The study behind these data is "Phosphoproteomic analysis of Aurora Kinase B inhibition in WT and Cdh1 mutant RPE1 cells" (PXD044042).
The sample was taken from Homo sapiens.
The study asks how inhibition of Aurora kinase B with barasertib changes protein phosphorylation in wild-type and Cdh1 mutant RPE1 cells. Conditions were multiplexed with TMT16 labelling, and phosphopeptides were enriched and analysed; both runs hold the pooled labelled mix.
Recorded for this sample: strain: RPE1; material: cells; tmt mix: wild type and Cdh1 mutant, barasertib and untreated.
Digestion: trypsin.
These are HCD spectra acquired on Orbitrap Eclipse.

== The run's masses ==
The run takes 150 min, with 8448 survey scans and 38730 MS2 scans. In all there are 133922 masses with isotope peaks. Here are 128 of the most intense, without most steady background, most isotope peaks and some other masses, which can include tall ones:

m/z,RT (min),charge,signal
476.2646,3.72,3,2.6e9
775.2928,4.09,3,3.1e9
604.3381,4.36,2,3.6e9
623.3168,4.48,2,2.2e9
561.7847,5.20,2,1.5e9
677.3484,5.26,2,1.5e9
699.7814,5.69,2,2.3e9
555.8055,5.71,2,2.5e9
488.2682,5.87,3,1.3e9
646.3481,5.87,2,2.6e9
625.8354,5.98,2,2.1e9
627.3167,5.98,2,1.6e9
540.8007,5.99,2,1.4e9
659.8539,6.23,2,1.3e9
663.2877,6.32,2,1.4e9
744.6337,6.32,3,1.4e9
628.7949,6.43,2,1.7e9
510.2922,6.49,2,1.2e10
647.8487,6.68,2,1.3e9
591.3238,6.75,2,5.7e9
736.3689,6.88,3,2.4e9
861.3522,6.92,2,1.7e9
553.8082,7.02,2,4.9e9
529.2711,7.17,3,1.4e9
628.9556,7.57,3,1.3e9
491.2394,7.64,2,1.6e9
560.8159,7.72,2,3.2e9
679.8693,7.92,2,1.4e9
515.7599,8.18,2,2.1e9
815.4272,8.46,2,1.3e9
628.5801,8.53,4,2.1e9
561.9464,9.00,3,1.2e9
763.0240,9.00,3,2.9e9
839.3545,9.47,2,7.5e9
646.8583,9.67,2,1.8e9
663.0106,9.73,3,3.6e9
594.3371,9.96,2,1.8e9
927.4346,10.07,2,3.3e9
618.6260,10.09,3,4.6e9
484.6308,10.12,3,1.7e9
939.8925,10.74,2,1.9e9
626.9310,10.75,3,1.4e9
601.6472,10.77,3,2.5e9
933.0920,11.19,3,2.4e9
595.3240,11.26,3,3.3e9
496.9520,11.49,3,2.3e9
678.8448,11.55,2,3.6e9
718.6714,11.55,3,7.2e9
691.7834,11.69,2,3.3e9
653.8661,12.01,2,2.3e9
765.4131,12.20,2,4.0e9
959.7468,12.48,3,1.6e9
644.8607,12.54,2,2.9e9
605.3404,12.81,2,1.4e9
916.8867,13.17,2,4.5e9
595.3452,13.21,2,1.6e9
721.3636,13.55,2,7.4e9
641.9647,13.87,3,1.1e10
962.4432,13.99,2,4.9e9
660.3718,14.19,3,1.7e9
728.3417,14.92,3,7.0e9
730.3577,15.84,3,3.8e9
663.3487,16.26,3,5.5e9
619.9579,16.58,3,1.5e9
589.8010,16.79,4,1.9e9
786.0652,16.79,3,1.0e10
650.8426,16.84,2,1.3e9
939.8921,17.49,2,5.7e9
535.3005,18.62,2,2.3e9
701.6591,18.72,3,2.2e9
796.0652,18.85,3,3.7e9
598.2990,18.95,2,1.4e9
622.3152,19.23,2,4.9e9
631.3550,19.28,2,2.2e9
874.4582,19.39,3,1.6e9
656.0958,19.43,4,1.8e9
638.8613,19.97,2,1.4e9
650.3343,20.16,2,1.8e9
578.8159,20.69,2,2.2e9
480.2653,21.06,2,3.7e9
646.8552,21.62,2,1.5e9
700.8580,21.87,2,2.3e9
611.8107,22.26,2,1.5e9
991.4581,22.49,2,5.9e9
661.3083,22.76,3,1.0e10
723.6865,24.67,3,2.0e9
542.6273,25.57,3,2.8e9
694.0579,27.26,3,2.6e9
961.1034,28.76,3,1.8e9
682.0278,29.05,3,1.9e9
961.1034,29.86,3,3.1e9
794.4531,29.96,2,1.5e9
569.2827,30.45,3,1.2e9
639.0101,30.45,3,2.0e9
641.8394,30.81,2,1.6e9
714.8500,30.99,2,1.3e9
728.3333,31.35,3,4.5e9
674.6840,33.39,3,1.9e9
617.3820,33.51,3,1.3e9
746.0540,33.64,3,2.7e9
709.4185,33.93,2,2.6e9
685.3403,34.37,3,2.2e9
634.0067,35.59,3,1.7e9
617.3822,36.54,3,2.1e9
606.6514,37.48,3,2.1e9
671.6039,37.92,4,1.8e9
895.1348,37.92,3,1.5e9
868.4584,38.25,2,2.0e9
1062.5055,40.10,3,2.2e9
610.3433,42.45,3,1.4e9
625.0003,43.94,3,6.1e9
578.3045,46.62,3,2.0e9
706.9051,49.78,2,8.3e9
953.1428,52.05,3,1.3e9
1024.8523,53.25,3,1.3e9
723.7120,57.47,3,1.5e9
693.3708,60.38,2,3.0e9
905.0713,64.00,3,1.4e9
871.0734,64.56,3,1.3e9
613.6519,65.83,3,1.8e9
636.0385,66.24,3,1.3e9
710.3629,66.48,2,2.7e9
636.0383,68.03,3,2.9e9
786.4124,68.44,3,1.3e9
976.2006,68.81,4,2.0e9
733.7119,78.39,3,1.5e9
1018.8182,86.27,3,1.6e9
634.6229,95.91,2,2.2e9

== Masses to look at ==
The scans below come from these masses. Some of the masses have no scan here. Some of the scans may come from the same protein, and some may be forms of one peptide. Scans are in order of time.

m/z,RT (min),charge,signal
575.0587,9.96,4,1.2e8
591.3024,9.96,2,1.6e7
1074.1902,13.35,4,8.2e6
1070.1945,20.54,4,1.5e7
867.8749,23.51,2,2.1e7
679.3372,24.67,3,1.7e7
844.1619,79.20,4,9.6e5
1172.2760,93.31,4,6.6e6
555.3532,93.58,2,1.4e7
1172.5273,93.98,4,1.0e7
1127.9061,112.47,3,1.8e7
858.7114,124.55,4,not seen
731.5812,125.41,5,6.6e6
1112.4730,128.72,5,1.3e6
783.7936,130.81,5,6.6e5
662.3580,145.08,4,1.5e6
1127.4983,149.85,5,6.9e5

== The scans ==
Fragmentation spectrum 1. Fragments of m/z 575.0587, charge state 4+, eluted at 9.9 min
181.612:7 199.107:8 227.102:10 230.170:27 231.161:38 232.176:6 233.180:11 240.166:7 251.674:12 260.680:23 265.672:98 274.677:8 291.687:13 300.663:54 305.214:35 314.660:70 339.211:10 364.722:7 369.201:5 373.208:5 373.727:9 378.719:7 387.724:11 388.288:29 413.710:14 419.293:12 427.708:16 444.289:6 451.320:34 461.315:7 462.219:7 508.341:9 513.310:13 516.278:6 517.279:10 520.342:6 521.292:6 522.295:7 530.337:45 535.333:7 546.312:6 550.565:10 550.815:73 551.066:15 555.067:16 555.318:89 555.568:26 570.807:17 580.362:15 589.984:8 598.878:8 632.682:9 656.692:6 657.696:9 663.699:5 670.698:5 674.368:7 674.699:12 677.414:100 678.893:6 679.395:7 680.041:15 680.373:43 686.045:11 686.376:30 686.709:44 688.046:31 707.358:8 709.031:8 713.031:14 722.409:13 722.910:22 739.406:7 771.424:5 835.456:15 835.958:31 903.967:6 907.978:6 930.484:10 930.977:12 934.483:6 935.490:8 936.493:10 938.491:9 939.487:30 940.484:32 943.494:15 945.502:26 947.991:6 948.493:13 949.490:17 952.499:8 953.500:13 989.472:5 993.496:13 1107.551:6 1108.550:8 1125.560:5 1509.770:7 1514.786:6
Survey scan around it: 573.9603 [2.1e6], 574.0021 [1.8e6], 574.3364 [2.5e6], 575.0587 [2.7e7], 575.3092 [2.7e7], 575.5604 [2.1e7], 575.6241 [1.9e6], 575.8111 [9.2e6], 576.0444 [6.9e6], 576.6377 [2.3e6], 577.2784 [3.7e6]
Ranked matches:
* [+304.2071]-RS[+79.9663]PESC[+57.0215]SK[+304.2071]PEK[+304.2071] (prob. 0.99)
Source protein: Protein ENL (MLLT1, Q03111)
Peak labels: 451.32 [y(1)]; 580.36 [y(2)]; 677.41 [y(3)]; 339.21 [y(3)++]; 598.88 [y(5)++]; 678.89 [y(6)++]; 722.41 [y(7)++]; 835.46 [y(9)++]; 461.32 [b(1)]; 231.16 [b(1)++]; 314.66 [b(2)++]; 427.71 [b(4)++]; 530.34 [b(2)-H3PO4]; 265.67 [b(2)-H3PO4++]; 707.36 [b(3)-H2O]; 378.72 [b(4)-H3PO4++]; 462.22 [b(5)-H2O++]; 550.57 [parent-H3PO4++++]; 570.81 [parent-NH3++++]; 680.37 [internal C[+57.0215]SK[+304.2071]]; 993.50 [internal PESC[+57.0215]SK[+304.2071]]; 305.21 [tag ion]; 679.40 [y(6)++ isotope]; 722.91 [y(7)++ isotope]

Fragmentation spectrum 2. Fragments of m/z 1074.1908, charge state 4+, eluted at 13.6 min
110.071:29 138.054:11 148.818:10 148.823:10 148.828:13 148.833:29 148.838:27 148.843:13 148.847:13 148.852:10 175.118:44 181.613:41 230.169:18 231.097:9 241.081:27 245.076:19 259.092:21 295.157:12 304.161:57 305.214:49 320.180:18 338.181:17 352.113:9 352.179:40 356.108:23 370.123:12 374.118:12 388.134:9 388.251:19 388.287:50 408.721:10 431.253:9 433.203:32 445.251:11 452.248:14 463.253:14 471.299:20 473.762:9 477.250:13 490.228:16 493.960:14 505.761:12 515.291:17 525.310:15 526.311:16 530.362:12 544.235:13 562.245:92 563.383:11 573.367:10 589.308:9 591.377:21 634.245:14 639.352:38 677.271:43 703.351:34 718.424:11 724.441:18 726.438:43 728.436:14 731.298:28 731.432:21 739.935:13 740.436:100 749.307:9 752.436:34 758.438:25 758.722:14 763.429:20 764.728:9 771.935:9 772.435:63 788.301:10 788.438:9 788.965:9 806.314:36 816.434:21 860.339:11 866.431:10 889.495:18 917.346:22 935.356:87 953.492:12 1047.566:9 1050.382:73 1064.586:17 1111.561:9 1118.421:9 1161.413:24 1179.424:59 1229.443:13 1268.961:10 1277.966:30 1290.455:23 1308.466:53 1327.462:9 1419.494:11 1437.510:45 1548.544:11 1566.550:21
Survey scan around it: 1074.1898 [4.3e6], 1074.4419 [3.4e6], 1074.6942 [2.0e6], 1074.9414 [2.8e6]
Ranked matches:
* [+304.2071]-M[+15.9949]HNLHGTK[+304.2071]PPPS[+79.9663]EGS[+79.9663]DEEEEEEDEEDEEER (prob. 0.90)
Source protein: Glutamate-rich WD repeat-containing protein 1 (GRWD1, Q9BQ67)
Peak labels: 175.12 [y(1)]; 304.16 [y(2)]; 433.20 [y(3)]; 562.25 [y(4)]; 677.27 [y(5)]; 806.31 [y(6)]; 935.36 [y(7)]; 1050.38 [y(8)]; 1179.42 [y(9)]; 1308.47 [y(10)]; 1437.51 [y(11)]; 1566.55 [y(12)]; 452.25 [b(1)]; 589.31 [b(2)]; 295.16 [b(2)++]; 703.35 [b(3)]; 352.18 [b(3)++]; 816.43 [b(4)]; 408.72 [b(4)++]; 953.49 [b(5)]; 477.25 [b(5)++]; 505.76 [b(6)++]; 1111.56 [b(7)]; 772.44 [b(8)++]; 515.29 [b(8)+++]; 544.24 [y(4)-H2O]; 788.30 [y(6)-H2O]; 917.35 [y(7)-H2O]; 1161.41 [y(9)-H2O]; 1290.46 [y(10)-H2O]; 1419.49 [y(11)-H2O]; 1548.54 [y(12)-H2O]; 525.31 [b(2)-CH4SO]; 639.35 [b(3)-CH4SO]; 752.44 [b(4)-CH4SO]; 889.50 [b(5)-CH4SO]; 1047.57 [b(7)-CH4SO]; 763.43 [b(8)-H2O++]; 788.44 [a(4)]; 231.10 [internal EE-CO]; 241.08 [internal EE-H2O]; 245.08 [internal DE]; 259.09 [internal EE]; 356.11 [internal DEE-H2O]; 370.12 [internal EEE-H2O]; 374.12 [internal DEE]; 388.13 [internal EEE]; 530.36 [internal K[+304.2071]P]; 573.37 [internal GTK[+304.2071]-H2O]; 591.38 [internal GTK[+304.2071]]; 728.44 [internal HGTK[+304.2071]]; 110.07 [H immonium]; 305.21 [tag ion]

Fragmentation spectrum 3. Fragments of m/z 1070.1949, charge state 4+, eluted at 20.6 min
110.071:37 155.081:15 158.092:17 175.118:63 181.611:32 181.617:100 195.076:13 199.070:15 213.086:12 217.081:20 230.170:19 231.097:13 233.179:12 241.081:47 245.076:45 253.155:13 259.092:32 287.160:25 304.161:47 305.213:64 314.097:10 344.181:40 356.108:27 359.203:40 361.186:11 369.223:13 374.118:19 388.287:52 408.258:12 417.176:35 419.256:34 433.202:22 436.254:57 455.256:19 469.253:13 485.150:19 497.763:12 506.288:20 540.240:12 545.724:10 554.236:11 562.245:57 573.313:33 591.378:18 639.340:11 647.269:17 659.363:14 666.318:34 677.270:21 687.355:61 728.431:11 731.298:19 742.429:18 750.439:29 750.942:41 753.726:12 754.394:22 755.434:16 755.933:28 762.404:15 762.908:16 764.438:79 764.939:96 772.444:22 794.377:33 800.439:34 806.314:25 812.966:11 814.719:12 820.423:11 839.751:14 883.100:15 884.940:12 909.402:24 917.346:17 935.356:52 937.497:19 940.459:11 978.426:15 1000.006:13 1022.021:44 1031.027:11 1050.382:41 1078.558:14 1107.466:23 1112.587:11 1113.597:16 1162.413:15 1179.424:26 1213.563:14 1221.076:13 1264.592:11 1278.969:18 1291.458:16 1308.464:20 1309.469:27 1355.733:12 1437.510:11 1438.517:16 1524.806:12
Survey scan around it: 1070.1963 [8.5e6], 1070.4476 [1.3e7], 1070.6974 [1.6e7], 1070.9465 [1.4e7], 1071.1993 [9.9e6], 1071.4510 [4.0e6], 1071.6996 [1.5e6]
Relative to scan 2, the neutral mass is about 15.98 Da lighter. Shared peaks include that scan's y(4), y(5), y(6), y(7), y(8), y(9), y(10) and y(11). Shifted by that mass, divided by the ion's charge: that scan's b(1) to 436.25, b(2) to 573.31, b(2)++ to 287.16, b(3) to 687.36, b(3)++ to 344.18.
Ranked matches:
* [+304.2071]-MHNLHGTK[+304.2071]PPPS[+79.9663]EGS[+79.9663]DEEEEEEDEEDEEER (prob. 0.95)
Source protein: Glutamate-rich WD repeat-containing protein 1 (GRWD1, Q9BQ67)
Peak labels: 175.12 [y(1)]; 304.16 [y(2)]; 433.20 [y(3)]; 562.25 [y(4)]; 677.27 [y(5)]; 806.31 [y(6)]; 935.36 [y(7)]; 1050.38 [y(8)]; 1179.42 [y(9)]; 1308.46 [y(10)]; 1437.51 [y(11)]; 436.25 [b(1)]; 573.31 [b(2)]; 287.16 [b(2)++]; 687.36 [b(3)]; 344.18 [b(3)++]; 800.44 [b(4)]; 937.50 [b(5)]; 469.25 [b(5)++]; 497.76 [b(6)++]; 764.44 [b(8)++]; 812.97 [b(9)++]; 158.09 [y(1)-NH3]; 917.35 [y(7)-H2O]; 755.43 [b(8)-H2O++]; 408.26 [a(1)]; 659.36 [a(3)]; 772.44 [a(4)]; 356.11 [internal DEE-H2O]; 374.12 [internal DEE]; 591.38 [internal GTK[+304.2071]]; 728.43 [internal HGTK[+304.2071]]; 110.07 [H immonium]; 305.21 [tag ion]; 755.93 [b(8)-H2O++ isotope]; 764.94 [b(8)++ isotope]; 1309.47 [y(10) isotope]; 1438.52 [y(11) isotope]

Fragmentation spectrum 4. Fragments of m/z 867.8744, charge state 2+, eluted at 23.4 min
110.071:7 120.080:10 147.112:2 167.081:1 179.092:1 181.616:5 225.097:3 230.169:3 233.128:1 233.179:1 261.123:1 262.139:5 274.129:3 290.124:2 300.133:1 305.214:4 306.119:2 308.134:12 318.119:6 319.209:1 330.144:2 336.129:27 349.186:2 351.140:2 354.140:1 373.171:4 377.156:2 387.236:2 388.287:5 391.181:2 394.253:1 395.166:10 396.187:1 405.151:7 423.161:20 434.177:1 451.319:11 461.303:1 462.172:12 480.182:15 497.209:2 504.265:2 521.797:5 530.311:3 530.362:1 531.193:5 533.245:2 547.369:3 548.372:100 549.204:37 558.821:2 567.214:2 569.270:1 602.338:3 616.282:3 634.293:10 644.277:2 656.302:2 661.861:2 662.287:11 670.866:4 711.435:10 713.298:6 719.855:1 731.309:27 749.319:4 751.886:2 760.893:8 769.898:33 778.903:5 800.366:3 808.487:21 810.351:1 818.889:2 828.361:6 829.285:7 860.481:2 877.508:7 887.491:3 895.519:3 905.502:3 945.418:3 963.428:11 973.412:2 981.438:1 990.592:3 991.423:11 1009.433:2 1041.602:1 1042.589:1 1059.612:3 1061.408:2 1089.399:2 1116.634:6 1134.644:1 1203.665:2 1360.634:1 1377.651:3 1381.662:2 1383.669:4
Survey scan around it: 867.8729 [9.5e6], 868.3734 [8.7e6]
Ranked matches:
* [+304.2071]-Y[+79.9663]NYT[+79.9663]T[+79.9663]PK[+304.2071] (prob. 0.50)
* [+304.2071]-Y[+79.9663]NY[+79.9663]TT[+79.9663]PK[+304.2071] (prob. 0.30)
* [+304.2071]-Y[+79.9663]NY[+79.9663]T[+79.9663]TPK[+304.2071] (prob. 0.10)
Positional isomers that this scan does not fully resolve.
Source protein: Dynein axonemal heavy chain 9 (DNAH9, Q9NYC9) (or a close relative)
Peak labels, assuming the first: 451.32 [y(1)]; 548.37 [y(2)]; 662.29 [b(2)]; 530.36 [y(2)-H2O]; 644.28 [b(2)-H2O]; 1089.40 [b(5)-H3PO4]; 634.29 [a(2)]; 818.89 [parent-H3PO4++]; 305.21 [tag ion]

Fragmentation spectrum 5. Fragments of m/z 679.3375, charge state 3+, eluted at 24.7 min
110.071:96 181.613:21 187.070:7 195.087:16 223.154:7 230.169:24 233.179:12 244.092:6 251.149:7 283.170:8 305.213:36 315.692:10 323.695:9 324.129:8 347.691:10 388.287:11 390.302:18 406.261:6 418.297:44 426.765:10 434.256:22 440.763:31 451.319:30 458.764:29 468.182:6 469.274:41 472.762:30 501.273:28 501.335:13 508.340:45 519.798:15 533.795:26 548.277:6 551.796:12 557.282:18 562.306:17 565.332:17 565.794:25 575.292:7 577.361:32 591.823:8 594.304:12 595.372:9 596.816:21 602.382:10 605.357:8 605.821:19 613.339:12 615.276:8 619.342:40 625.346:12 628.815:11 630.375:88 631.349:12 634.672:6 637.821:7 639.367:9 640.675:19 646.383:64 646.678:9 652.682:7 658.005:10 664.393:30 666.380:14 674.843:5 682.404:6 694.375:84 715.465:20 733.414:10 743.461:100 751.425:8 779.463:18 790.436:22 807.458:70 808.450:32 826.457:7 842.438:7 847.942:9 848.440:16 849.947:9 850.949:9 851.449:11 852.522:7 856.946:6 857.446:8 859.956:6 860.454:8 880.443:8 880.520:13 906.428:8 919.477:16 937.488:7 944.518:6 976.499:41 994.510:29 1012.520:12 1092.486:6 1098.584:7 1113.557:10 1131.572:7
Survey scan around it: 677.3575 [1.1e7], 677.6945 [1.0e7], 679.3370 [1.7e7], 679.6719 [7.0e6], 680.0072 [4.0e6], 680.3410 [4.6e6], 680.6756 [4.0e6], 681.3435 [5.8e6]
Ranked matches:
* [+304.2071]-LM[+15.9949]ELHGEGS[+79.9663]SSGK[+304.2071] (prob. 0.65)
* [+304.2071]-LM[+15.9949]ELHGEGSS[+79.9663]SGK[+304.2071] (prob. 0.20)
* [+304.2071]-LM[+15.9949]ELHGEGSSS[+79.9663]GK[+304.2071] (prob. 0.10)
Positional isomers that this scan does not fully resolve.
Source protein: Small ribosomal subunit protein eS1 (RPS3A, P61247)
Peak labels, assuming the first: 451.32 [y(1)]; 508.34 [y(2)]; 595.37 [y(3)]; 682.40 [y(4)]; 906.43 [y(6)]; 1092.49 [y(8)]; 615.28 [y(9)++]; 418.30 [b(1)]; 565.33 [b(2)]; 694.38 [b(3)]; 807.46 [b(4)]; 944.52 [b(5)]; 472.76 [b(5)++]; 501.27 [b(6)++]; 565.79 [b(7)++]; 594.30 [b(8)++]; 577.36 [y(3)-H2O]; 664.39 [y(4)-H2O]; 751.43 [y(5)-H3PO4]; 808.45 [y(6)-H3PO4]; 937.49 [y(7)-H3PO4]; 994.51 [y(8)-H3PO4]; 1131.57 [y(9)-H3PO4]; 501.34 [b(2)-CH4SO]; 630.38 [b(3)-CH4SO]; 743.46 [b(4)-CH4SO]; 880.52 [b(5)-CH4SO]; 628.82 [b(9)-H3PO4++]; 390.30 [a(1)]; 666.38 [a(3)]; 779.46 [a(4)]; 646.68 [parent-H3PO4+++]; 658.01 [parent-CH4SO+++]; 244.09 [internal GEG]; 324.13 [internal HGE]; 110.07 [H immonium]; 305.21 [tag ion]

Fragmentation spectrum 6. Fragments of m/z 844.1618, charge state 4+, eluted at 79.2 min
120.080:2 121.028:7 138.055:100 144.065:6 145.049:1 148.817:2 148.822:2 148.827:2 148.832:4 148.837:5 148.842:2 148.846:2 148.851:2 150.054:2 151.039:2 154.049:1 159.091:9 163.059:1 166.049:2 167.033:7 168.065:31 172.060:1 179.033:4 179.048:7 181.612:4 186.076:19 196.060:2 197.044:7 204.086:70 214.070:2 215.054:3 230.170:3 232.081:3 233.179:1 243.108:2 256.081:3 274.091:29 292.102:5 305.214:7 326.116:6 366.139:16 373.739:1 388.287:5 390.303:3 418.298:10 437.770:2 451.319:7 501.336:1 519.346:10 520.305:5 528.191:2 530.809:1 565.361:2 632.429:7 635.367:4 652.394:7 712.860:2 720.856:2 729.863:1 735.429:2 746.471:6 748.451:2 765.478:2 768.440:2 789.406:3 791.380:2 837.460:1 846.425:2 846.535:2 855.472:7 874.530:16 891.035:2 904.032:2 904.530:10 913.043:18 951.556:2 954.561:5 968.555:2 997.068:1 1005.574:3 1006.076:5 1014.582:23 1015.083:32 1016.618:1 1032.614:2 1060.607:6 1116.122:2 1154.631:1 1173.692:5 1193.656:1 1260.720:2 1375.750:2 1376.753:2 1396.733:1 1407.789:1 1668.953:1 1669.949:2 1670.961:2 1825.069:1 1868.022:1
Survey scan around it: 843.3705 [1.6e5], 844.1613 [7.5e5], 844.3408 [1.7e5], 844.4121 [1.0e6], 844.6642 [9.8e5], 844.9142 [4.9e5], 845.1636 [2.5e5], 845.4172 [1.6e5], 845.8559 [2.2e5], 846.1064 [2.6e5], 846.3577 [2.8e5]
Ranked matches:
* [+304.2071]-LTINQWISN[+1548.5448]K[+304.2071] (prob. 0.90)
Source protein: Antithrombin-III (SERPINC1, P41361, Bos taurus), a common contaminant
Peak labels: 451.32 [y(1)]; 565.36 [y(2)]; 652.39 [y(3)]; 765.48 [y(4)]; 951.56 [y(5)]; 1193.66 [y(7)]; 1407.79 [y(9)]; 418.30 [b(1)]; 519.35 [b(2)]; 632.43 [b(3)]; 746.47 [b(4)]; 874.53 [b(5)]; 1060.61 [b(6)]; 1173.69 [b(7)]; 1260.72 [b(8)]; 635.37 [y(3)-NH3]; 748.45 [y(4)-NH3]; 501.34 [b(2)-H2O]; 390.30 [a(1)]; 846.54 [a(5)]; 1032.61 [a(6)]; 138.06 [HexNAc fragment]; 144.07 [HexNAc fragment]; 168.07 [HexNAc-2H2O]; 186.08 [HexNAc-H2O]; 204.09 [HexNAc]; 274.09 [NeuAc-H2O]; 292.10 [NeuAc]; 366.14 [HexHexNAc]; 528.19 [Hex2HexNAc]; 913.04 [Y0++]; 1014.58 [Y1++]; 1116.12 [Y2++]; 1825.07 [Y0]; 243.11 [internal NQ]; 159.09 [W immonium]; 305.21 [tag ion]; 1015.08 [Y1++ isotope]

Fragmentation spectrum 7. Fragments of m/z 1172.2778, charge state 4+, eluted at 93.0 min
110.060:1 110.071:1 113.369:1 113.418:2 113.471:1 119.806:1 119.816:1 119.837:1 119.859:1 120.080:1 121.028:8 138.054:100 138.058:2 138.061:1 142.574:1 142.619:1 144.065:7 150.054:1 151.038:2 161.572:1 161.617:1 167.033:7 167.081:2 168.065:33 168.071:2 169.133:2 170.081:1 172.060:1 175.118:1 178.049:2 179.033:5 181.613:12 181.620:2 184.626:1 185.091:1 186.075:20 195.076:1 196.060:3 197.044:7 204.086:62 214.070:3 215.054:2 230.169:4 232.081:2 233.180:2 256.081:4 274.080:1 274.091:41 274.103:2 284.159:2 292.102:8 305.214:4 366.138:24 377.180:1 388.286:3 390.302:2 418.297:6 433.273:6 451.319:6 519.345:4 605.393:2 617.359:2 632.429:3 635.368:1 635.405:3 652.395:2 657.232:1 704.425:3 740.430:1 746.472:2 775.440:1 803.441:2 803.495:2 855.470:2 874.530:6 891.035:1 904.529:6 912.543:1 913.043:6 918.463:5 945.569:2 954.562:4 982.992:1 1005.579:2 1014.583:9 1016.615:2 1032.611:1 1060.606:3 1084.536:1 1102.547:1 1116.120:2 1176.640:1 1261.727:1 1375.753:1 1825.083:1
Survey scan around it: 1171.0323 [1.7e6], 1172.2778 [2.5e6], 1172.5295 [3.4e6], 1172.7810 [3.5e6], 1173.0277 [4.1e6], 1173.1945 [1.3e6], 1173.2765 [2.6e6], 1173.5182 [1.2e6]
Ranked matches:
* [+304.2071]-LTINQWISN[+2861.0001]K[+304.2071] (prob. 0.90)
Source protein: Antithrombin-III (SERPINC1, P41361, Bos taurus), a common contaminant
Peak labels: 451.32 [y(1)]; 652.40 [y(3)]; 418.30 [b(1)]; 519.35 [b(2)]; 632.43 [b(3)]; 746.47 [b(4)]; 874.53 [b(5)]; 1060.61 [b(6)]; 635.37 [y(3)-NH3]; 1176.64 [y(7)-NH3]; 390.30 [a(1)]; 1032.61 [a(6)]; 138.05 [HexNAc fragment]; 144.07 [HexNAc fragment]; 168.07 [HexNAc-2H2O]; 186.08 [HexNAc-H2O]; 204.09 [HexNAc]; 274.09 [NeuAc-H2O]; 292.10 [NeuAc]; 366.14 [HexHexNAc]; 657.23 [HexHexNAcNeuAc]; 913.04 [Y0++]; 1014.58 [Y1++]; 1116.12 [Y2++]; 1825.08 [Y0]; 305.21 [tag ion]

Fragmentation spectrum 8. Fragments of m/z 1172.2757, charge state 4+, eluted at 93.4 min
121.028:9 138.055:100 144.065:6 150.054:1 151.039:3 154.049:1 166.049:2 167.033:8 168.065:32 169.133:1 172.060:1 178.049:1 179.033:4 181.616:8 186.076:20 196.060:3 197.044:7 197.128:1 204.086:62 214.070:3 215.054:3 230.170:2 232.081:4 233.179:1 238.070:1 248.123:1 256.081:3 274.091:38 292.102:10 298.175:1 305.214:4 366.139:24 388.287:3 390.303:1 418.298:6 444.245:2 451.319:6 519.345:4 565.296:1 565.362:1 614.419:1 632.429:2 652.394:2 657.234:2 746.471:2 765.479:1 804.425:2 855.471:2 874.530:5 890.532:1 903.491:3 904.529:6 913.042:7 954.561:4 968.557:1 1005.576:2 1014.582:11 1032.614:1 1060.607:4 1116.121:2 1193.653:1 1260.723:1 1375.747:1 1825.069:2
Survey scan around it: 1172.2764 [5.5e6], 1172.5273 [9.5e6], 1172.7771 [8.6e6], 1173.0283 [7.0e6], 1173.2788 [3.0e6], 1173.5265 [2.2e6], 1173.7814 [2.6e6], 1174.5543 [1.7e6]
Ranked matches:
* [+304.2071]-LTINQWISN[+2861.0001]K[+304.2071] (prob. 0.90)
Source protein: Antithrombin-III (SERPINC1, P41361, Bos taurus), a common contaminant
Peak labels: 451.32 [y(1)]; 565.36 [y(2)]; 652.39 [y(3)]; 765.48 [y(4)]; 1193.65 [y(7)]; 418.30 [b(1)]; 519.35 [b(2)]; 632.43 [b(3)]; 746.47 [b(4)]; 874.53 [b(5)]; 1060.61 [b(6)]; 1260.72 [b(8)]; 614.42 [b(3)-H2O]; 390.30 [a(1)]; 1032.61 [a(6)]; 138.06 [HexNAc fragment]; 144.07 [HexNAc fragment]; 168.07 [HexNAc-2H2O]; 186.08 [HexNAc-H2O]; 204.09 [HexNAc]; 274.09 [NeuAc-H2O]; 292.10 [NeuAc]; 366.14 [HexHexNAc]; 657.23 [HexHexNAcNeuAc]; 913.04 [Y0++]; 1014.58 [Y1++]; 1116.12 [Y2++]; 1825.07 [Y0]; 305.21 [tag ion]

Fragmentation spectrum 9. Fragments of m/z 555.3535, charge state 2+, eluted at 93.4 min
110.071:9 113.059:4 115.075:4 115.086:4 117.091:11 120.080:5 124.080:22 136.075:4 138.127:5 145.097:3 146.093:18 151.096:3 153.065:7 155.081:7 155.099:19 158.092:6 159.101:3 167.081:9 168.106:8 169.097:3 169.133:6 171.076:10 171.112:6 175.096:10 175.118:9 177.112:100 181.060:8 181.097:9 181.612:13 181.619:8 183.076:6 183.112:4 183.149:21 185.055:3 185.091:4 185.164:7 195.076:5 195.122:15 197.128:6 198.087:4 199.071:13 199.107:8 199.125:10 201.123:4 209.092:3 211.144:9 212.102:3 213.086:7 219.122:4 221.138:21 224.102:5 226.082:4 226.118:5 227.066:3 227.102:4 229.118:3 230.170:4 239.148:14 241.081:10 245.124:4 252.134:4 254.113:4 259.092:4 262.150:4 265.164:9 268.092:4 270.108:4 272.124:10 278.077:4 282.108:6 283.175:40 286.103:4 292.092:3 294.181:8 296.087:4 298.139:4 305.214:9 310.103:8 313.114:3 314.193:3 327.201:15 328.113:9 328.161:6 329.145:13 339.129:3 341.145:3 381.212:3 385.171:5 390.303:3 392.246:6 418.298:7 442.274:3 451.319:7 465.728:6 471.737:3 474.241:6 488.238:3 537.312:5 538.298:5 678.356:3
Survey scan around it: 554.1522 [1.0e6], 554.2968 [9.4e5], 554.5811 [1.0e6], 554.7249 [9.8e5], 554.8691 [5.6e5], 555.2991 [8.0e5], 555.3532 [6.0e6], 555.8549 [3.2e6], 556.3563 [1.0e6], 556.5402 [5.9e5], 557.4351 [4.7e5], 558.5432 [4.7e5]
Ranked matches: none found

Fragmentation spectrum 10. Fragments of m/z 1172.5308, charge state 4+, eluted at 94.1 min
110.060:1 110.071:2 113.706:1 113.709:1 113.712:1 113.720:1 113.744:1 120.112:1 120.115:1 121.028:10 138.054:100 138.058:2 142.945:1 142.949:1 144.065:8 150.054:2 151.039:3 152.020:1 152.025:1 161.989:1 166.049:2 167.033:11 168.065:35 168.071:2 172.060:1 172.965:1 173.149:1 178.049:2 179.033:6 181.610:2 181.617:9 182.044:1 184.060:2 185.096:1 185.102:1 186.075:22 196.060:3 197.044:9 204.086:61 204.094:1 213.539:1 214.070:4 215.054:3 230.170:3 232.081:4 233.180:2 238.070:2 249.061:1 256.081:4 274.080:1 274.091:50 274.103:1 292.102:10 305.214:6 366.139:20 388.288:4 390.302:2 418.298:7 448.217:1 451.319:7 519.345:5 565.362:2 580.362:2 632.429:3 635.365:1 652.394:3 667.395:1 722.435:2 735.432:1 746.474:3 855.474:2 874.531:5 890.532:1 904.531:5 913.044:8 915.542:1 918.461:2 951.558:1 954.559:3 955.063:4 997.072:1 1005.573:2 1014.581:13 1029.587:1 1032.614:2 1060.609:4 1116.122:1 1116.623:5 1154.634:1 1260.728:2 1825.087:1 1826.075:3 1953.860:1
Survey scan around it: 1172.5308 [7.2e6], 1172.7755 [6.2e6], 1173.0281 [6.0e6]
Ranked matches:
* [+304.2071]-LTINQWISN[+2861.0001]K[+304.2071] picked at isotope +1 (prob. 0.90)
Source protein: Antithrombin-III (SERPINC1, P41361, Bos taurus), a common contaminant
Peak labels: 451.32 [y(1)]; 565.36 [y(2)]; 652.39 [y(3)]; 951.56 [y(5)]; 418.30 [b(1)]; 519.35 [b(2)]; 632.43 [b(3)]; 746.47 [b(4)]; 874.53 [b(5)]; 1060.61 [b(6)]; 1260.73 [b(8)]; 635.37 [y(3)-NH3]; 390.30 [a(1)]; 1032.61 [a(6)]; 138.05 [HexNAc fragment]; 144.07 [HexNAc fragment]; 168.07 [HexNAc-2H2O]; 186.08 [HexNAc-H2O]; 204.09 [HexNAc]; 274.09 [NeuAc-H2O]; 292.10 [NeuAc]; 366.14 [HexHexNAc]; 913.04 [Y0++]; 1014.58 [Y1++]; 1116.12 [Y2++]; 1825.09 [Y0]; 305.21 [tag ion]; 1116.62 [Y2++ isotope]; 1826.08 [Y0 isotope]

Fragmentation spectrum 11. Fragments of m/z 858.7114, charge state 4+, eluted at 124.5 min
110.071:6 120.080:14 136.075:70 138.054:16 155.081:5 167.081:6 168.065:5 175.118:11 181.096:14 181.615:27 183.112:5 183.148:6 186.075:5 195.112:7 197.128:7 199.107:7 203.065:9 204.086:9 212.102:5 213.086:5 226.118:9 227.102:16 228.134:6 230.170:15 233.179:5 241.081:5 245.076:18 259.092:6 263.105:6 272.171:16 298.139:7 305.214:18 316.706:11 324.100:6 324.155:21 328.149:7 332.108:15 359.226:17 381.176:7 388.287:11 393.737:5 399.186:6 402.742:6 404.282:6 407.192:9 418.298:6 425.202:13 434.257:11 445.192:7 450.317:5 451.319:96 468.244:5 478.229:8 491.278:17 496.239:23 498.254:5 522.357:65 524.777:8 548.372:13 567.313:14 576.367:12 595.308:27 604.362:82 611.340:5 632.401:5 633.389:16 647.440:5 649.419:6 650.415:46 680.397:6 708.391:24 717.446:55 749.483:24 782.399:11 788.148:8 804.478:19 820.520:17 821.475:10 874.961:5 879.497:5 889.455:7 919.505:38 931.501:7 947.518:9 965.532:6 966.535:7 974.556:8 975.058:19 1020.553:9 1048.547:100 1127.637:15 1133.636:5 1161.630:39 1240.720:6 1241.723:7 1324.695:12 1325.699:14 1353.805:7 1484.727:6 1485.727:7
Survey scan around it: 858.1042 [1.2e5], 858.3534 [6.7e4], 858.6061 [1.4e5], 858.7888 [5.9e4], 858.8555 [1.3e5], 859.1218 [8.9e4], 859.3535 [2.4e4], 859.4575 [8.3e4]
Ranked matches:
* [+304.2071]-EGILSDEIYC[+57.0215]PPETAVLLGSYAVQAK[+304.2071] (prob. 0.99)
Source protein: Ezrin (EZR, P15311)
Peak labels: 451.32 [y(1)]; 522.36 [y(2)]; 650.42 [y(3)]; 749.48 [y(4)]; 820.52 [y(5)]; 1127.64 [y(8)]; 1240.72 [y(9)]; 1353.81 [y(10)]; 974.56 [y(16)++]; 434.26 [b(1)]; 491.28 [b(2)]; 604.36 [b(3)]; 717.45 [b(4)]; 804.48 [b(5)]; 919.51 [b(6)]; 1048.55 [b(7)]; 1161.63 [b(8)]; 1324.70 [b(9)]; 1484.73 [b(10)]; 632.40 [y(3)-H2O]; 633.39 [y(3)-NH3]; 576.37 [a(3)]; 1020.55 [a(7)]; 1133.64 [a(8)]; 195.11 [internal PP]; 199.11 [internal PE-CO]; 203.07 [internal SD]; 227.10 [internal PE]; 228.13 [internal VQ]; 245.08 [internal DE]; 324.10 [internal YC[+57.0215]]; 324.16 [internal PPE]; 328.15 [internal PET]; 332.11 [internal SDE]; 399.19 [internal PETA]; 425.20 [internal PPET]; 445.19 [internal LSDE]; 496.24 [internal PPETA]; 498.25 [internal PETAV]; 595.31 [internal PPETAV]; 611.34 [internal PETAVL]; 136.08 [Y immonium]; 305.21 [tag ion]; 1241.72 [y(9) isotope]; 1325.70 [b(9) isotope]; 1485.73 [b(10) isotope]

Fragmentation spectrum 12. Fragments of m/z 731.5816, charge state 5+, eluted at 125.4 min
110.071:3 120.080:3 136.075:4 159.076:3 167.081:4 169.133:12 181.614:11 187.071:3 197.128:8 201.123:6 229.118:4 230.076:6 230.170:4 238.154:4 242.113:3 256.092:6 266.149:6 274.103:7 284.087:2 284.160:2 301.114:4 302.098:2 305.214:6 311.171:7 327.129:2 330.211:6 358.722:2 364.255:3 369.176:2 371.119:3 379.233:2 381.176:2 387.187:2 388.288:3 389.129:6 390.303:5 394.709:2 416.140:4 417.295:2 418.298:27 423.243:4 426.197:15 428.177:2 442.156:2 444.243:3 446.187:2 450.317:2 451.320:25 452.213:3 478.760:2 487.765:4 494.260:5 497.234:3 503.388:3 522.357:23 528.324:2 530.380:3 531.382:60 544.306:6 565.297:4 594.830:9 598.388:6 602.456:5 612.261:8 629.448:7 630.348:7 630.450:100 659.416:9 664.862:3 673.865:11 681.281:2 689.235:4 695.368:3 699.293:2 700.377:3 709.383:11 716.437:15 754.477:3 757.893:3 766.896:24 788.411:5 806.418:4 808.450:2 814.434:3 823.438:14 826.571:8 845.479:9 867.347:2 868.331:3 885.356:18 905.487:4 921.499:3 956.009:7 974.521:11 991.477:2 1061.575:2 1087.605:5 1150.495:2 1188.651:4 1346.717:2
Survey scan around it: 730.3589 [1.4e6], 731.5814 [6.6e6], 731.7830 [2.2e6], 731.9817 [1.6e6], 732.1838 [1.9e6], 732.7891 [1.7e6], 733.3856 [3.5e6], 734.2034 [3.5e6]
Ranked matches:
* [+304.2071]-LLVPVNDADSADIST[+79.9663]LLDASATLEEGHAK[+304.2071] (prob. 0.65)
* [+304.2071]-LLVPVNDADSADIS[+79.9663]TLLDASATLEEGHAK[+304.2071] (prob. 0.25)
* [+304.2071]-LLVPVNDADS[+79.9663]ADISTLLDASATLEEGHAK[+304.2071] (prob. 0.10)
Positional isomers that this scan does not fully resolve.
Source protein: Tumor necrosis factor receptor superfamily member 10D (TNFRSF10D, Q9UBN6)
Peak labels, assuming the first: 451.32 [y(1)]; 522.36 [y(2)]; 659.42 [y(3)]; 330.21 [y(3)++]; 716.44 [y(4)]; 358.72 [y(4)++]; 845.48 [y(5)]; 423.24 [y(5)++]; 974.52 [y(6)]; 487.77 [y(6)++]; 1087.61 [y(7)]; 544.31 [y(7)++]; 1188.65 [y(8)]; 594.83 [y(8)++]; 630.35 [y(9)++]; 1346.72 [y(10)]; 673.87 [y(10)++]; 709.38 [y(11)++]; 766.90 [y(12)++]; 823.44 [y(13)++]; 418.30 [b(1)]; 531.38 [b(2)]; 630.45 [b(3)]; 826.57 [b(5)]; 478.76 [y(6)-H2O++]; 664.86 [y(10)-H2O++]; 700.38 [y(11)-H2O++]; 757.89 [y(12)-H2O++]; 814.43 [y(13)-H2O++]; 921.50 [y(15)-H3PO4++]; 390.30 [a(1)]; 503.39 [a(2)]; 602.46 [a(3)]; 159.08 [internal SA]; 169.13 [internal VP-CO]; 187.07 [internal DA]; 197.13 [internal VP]; 201.12 [internal IS]; 229.12 [internal DI]; 230.08 [internal ND]; 256.09 [internal ADS-H2O]; 274.10 [internal ADS]; 301.11 [internal NDA]; 302.10 [internal DAD]; 311.17 [internal PVN]; 387.19 [internal SADI]; 389.13 [internal DADS]; 416.14 [internal NDAD]; 426.20 [internal PVND]; 497.23 [internal PVNDA]; 612.26 [internal PVNDAD]; 110.07 [H immonium]; 305.21 [tag ion]

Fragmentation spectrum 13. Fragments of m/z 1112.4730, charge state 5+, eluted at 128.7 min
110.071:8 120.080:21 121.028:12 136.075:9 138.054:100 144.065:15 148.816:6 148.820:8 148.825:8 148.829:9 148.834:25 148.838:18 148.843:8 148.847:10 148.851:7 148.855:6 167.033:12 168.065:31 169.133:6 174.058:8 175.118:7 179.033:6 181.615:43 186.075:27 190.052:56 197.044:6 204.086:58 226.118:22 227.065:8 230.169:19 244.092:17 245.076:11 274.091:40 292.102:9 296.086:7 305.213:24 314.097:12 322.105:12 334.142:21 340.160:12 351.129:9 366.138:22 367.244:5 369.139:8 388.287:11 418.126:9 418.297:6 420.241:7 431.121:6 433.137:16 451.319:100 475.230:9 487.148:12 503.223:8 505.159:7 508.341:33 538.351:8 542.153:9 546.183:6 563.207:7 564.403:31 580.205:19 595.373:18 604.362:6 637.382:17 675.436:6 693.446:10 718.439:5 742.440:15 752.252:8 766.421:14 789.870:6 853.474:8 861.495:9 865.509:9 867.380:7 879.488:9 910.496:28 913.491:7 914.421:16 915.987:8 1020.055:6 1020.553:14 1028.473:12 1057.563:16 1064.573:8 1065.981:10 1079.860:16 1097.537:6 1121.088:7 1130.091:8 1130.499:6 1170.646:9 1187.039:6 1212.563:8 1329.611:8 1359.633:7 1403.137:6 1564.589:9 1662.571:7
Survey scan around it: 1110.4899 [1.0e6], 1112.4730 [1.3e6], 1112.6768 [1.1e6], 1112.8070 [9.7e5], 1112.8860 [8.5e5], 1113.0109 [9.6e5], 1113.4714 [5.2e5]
Ranked matches: unassigned

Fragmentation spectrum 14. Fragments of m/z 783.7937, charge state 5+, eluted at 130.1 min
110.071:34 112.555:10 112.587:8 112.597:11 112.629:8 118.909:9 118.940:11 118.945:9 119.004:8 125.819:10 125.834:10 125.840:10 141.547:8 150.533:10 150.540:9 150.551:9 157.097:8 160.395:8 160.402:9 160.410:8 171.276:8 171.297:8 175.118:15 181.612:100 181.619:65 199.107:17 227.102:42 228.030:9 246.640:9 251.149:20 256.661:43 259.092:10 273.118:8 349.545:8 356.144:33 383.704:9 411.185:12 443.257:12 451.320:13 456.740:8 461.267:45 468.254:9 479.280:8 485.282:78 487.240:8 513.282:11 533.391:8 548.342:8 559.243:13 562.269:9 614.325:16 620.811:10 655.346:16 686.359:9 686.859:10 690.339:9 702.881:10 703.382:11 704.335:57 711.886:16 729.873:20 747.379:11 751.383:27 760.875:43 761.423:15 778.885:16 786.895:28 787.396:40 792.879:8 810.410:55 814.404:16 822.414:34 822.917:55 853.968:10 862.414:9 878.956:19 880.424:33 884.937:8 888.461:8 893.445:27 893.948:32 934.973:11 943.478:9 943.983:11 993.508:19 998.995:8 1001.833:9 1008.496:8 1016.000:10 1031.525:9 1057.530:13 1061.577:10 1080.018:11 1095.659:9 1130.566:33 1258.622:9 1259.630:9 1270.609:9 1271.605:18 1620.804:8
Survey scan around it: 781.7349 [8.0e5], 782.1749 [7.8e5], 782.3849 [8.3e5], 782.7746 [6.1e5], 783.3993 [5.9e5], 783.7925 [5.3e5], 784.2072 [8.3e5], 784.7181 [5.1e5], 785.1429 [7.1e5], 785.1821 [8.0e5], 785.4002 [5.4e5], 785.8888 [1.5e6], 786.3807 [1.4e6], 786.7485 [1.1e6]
Ranked matches:
* [+304.2071]-SS[+79.9663]PPEQIFHLVPSPEELANSLQHLEHEPVNR (prob. 0.55)
* [+304.2071]-S[+79.9663]SPPEQIFHLVPSPEELANSLQHLEHEPVNR (prob. 0.40)
Positional isomers that this scan does not fully resolve.
Source protein: SH2B adapter protein 3 (SH2B3, Q9UQQ2)
Peak labels, assuming the first: 175.12 [y(1)]; 485.28 [y(4)]; 614.33 [y(5)]; 751.38 [y(6)]; 880.42 [y(7)]; 993.51 [y(8)]; 1130.57 [y(9)]; 1258.62 [y(10)]; 686.36 [y(11)++]; 729.87 [y(12)++]; 786.90 [y(13)++]; 822.41 [y(14)++]; 878.96 [y(15)++]; 943.48 [y(16)++]; 559.24 [b(2)]; 1270.61 [b(8)]; 704.34 [b(9)++]; 760.88 [b(10)++]; 810.41 [b(11)++]; 1080.02 [b(16)++]; 468.25 [y(4)-NH3]; 862.41 [y(7)-H2O]; 620.81 [y(10)-H2O++]; 999.00 [y(17)-H2O++]; 461.27 [b(2)-H3PO4]; 655.35 [b(9)-H3PO4++]; 711.89 [b(10)-H3PO4++]; 761.42 [b(11)-H3PO4++]; 893.45 [b(13)-H2O++]; 199.11 [internal PE-CO]; 227.10 [internal PE]; 251.15 [internal HL]; 259.09 [internal EE]; 273.12 [internal ANS]; 356.14 [internal PEE]; 411.19 [internal PSPE]; 110.07 [H immonium]; 686.86 [y(11)++ isotope]; 787.40 [y(13)++ isotope]; 822.92 [y(14)++ isotope]; 893.95 [b(13)-H2O++ isotope]; 943.98 [y(16)++ isotope]; 1259.63 [y(10) isotope]

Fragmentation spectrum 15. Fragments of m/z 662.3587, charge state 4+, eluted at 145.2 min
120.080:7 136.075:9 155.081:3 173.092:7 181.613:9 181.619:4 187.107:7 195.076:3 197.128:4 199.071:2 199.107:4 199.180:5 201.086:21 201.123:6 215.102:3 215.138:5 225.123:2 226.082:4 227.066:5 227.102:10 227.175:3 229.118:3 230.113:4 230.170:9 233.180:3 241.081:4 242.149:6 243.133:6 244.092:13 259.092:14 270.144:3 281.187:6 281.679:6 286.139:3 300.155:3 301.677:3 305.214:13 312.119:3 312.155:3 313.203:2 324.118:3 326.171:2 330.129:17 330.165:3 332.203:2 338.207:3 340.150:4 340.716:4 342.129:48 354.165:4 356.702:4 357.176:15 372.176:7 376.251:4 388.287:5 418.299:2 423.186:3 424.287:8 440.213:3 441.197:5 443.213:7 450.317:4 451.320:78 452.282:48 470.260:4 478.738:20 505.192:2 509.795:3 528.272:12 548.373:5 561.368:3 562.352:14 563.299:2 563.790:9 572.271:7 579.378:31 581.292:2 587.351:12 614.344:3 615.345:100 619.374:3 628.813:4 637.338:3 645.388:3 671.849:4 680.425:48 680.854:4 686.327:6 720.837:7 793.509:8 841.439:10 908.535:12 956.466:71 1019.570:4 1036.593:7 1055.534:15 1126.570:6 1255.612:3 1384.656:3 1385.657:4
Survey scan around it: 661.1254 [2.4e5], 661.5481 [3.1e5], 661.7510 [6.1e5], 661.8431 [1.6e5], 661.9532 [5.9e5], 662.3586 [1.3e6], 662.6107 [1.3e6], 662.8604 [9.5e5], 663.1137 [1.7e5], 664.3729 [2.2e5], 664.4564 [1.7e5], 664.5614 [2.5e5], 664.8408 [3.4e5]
Ranked matches:
* [+304.2071]-FYPEDVAEELIQDITQK[+304.2071] (prob. 0.99)
Source protein: Ezrin (EZR, P15311)
Peak labels: 451.32 [y(1)]; 579.38 [y(2)]; 680.43 [y(3)]; 340.72 [y(3)++]; 793.51 [y(4)]; 908.54 [y(5)]; 1036.59 [y(6)]; 452.28 [b(1)]; 615.35 [b(2)]; 841.44 [b(4)]; 956.47 [b(5)]; 1055.53 [b(6)]; 1126.57 [b(7)]; 1255.61 [b(8)]; 1384.66 [b(9)]; 561.37 [y(2)-H2O]; 562.35 [y(2)-NH3]; 281.68 [y(2)-NH3++]; 332.20 [y(3)-NH3++]; 1019.57 [y(6)-NH3]; 509.80 [y(6)-H2O++]; 424.29 [a(1)]; 587.35 [a(2)]; 173.09 [internal AE-CO]; 187.11 [internal DV-CO]; 197.13 [internal IT-H2O]; 199.11 [internal PE-CO]; 199.18 [internal LI-CO]; 201.09 [internal AE]; 201.12 [internal DI-CO]; 215.10 [internal DV]; 215.14 [internal IT]; 225.12 [internal EL-H2O]; 227.10 [internal PE]; 227.18 [internal LI]; 229.12 [internal DI]; 230.11 [internal TQ]; 241.08 [internal EE-H2O]; 242.15 [internal IQ]; 243.13 [internal EL]; 244.09 [internal QD]; 259.09 [internal EE]; 286.14 [internal DVA]; 300.16 [internal VAE]; 312.12 [internal AEE-H2O]; 312.16 [internal DIT-H2O]; 324.12 [internal PED-H2O]; 330.13 [internal AEE]; 330.17 [internal DIT]; 342.13 [internal PED]; 354.17 [internal EEL-H2O]; 357.18 [internal IQD]; 372.18 [internal EEL]; 441.20 [internal PEDV]; 443.21 [internal AEEL]; 470.26 [internal LIQD]; 505.19 [internal YPED]; 120.08 [F immonium]; 136.08 [Y immonium]; 305.21 [tag ion]; 1385.66 [b(9) isotope]

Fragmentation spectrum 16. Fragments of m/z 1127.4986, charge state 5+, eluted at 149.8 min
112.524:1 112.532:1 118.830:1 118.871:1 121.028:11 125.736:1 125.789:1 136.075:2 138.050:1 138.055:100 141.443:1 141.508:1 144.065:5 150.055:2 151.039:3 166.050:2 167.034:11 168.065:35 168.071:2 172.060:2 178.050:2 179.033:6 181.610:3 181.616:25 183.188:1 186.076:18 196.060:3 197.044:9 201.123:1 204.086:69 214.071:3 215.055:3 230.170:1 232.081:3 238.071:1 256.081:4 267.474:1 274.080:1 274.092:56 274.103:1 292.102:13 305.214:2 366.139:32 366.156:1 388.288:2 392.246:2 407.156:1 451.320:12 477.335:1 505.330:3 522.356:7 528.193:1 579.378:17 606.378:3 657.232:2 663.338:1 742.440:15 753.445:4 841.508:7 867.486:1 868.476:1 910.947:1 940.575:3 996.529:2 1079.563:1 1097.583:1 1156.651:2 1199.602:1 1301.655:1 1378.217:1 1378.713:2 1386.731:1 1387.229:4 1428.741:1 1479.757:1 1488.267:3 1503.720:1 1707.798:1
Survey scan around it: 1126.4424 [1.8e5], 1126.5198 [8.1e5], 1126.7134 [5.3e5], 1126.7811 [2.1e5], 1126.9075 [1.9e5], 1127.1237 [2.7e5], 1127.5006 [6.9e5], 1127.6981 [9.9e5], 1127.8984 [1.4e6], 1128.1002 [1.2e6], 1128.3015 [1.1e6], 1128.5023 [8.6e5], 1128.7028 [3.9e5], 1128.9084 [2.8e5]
Ranked matches:
* [+304.2071]-SITFN[+2861.0001]ETYQDISEVVYGAK[+304.2071] (prob. 0.90)
Source protein: Antithrombin-III (SERPINC1, P41361, Bos taurus), a common contaminant
Peak labels: 451.32 [y(1)]; 522.36 [y(2)]; 579.38 [y(3)]; 742.44 [y(4)]; 841.51 [y(5)]; 940.58 [y(6)]; 1156.65 [y(8)]; 392.25 [b(1)]; 505.33 [b(2)]; 606.38 [b(3)]; 753.45 [b(4)]; 867.49 [b(5)]; 996.53 [b(6)]; 1097.58 [b(7)]; 1503.72 [b(10)]; 1079.56 [b(7)-H2O]; 477.34 [a(2)]; 138.06 [HexNAc fragment]; 144.07 [HexNAc fragment]; 168.07 [HexNAc-2H2O]; 186.08 [HexNAc-H2O]; 204.09 [HexNAc]; 274.09 [NeuAc-H2O]; 292.10 [NeuAc]; 366.14 [HexHexNAc]; 528.19 [Hex2HexNAc]; 657.23 [HexHexNAcNeuAc]; 1386.73 [Y0++]; 1488.27 [Y1++]; 201.12 [internal IS]; 407.16 [internal YQD]; 136.08 [Y immonium]; 305.21 [tag ion]; 1387.23 [Y0++ isotope]

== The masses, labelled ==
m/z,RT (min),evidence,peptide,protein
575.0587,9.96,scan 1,[+304.2071]-RS[+79.9663]PESC[+57.0215]SK[+304.2071]PEK[+304.2071],MLLT1
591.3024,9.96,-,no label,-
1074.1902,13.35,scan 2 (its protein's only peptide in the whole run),[+304.2071]-M[+15.9949]HNLHGTK[+304.2071]PPPS[+79.9663]EGS[+79.9663]DEEEEEEDEEDEEER,GRWD1 (rests on one peptide)
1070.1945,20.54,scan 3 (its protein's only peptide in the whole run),[+304.2071]-MHNLHGTK[+304.2071]PPPS[+79.9663]EGS[+79.9663]DEEEEEEDEEDEEER,GRWD1 (rests on one peptide)
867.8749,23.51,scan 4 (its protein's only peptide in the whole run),[+304.2071]-Y[+79.9663]NYT[+79.9663]T[+79.9663]PK[+304.2071] (site uncertain),DNAH9 (or a close relative) (rests on one peptide)
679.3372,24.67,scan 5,[+304.2071]-LM[+15.9949]ELHGEGS[+79.9663]SSGK[+304.2071] (site uncertain),RPS3A
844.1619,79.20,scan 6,[+304.2071]-LTINQWISN[+1548.5448]K[+304.2071],"SERPINC1 of Bos taurus, a contaminant"
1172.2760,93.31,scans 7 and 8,[+304.2071]-LTINQWISN[+2861.0001]K[+304.2071],"SERPINC1 of Bos taurus, a contaminant"
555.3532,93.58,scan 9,no label,-
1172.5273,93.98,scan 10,[+304.2071]-LTINQWISN[+2861.0001]K[+304.2071] picked at isotope +1,"SERPINC1 of Bos taurus, a contaminant"
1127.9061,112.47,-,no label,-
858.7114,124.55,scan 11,[+304.2071]-EGILSDEIYC[+57.0215]PPETAVLLGSYAVQAK[+304.2071],EZR
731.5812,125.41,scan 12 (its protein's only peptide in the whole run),[+304.2071]-LLVPVNDADSADIST[+79.9663]LLDASATLEEGHAK[+304.2071] (site uncertain),TNFRSF10D (rests on one peptide)
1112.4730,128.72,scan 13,no label,-
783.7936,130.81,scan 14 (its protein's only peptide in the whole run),[+304.2071]-SS[+79.9663]PPEQIFHLVPSPEELANSLQHLEHEPVNR (site uncertain),SH2B3 (rests on one peptide)
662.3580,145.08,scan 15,[+304.2071]-FYPEDVAEELIQDITQK[+304.2071],EZR
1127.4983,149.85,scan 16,[+304.2071]-SITFN[+2861.0001]ETYQDISEVVYGAK[+304.2071],"SERPINC1 of Bos taurus, a contaminant"

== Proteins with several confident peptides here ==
- Scans 6, 7, 8, 10 and 16: 2 peptides of Antithrombin-III (SERPINC1, P41361, Bos taurus), a common contaminant. These scans cover residues 184-202 and 217-226 of its 465 residues.
- Scans 11 and 15: 2 peptides of Ezrin (EZR, P15311). These scans cover residues 84-100 and 108-133 of its 586 residues.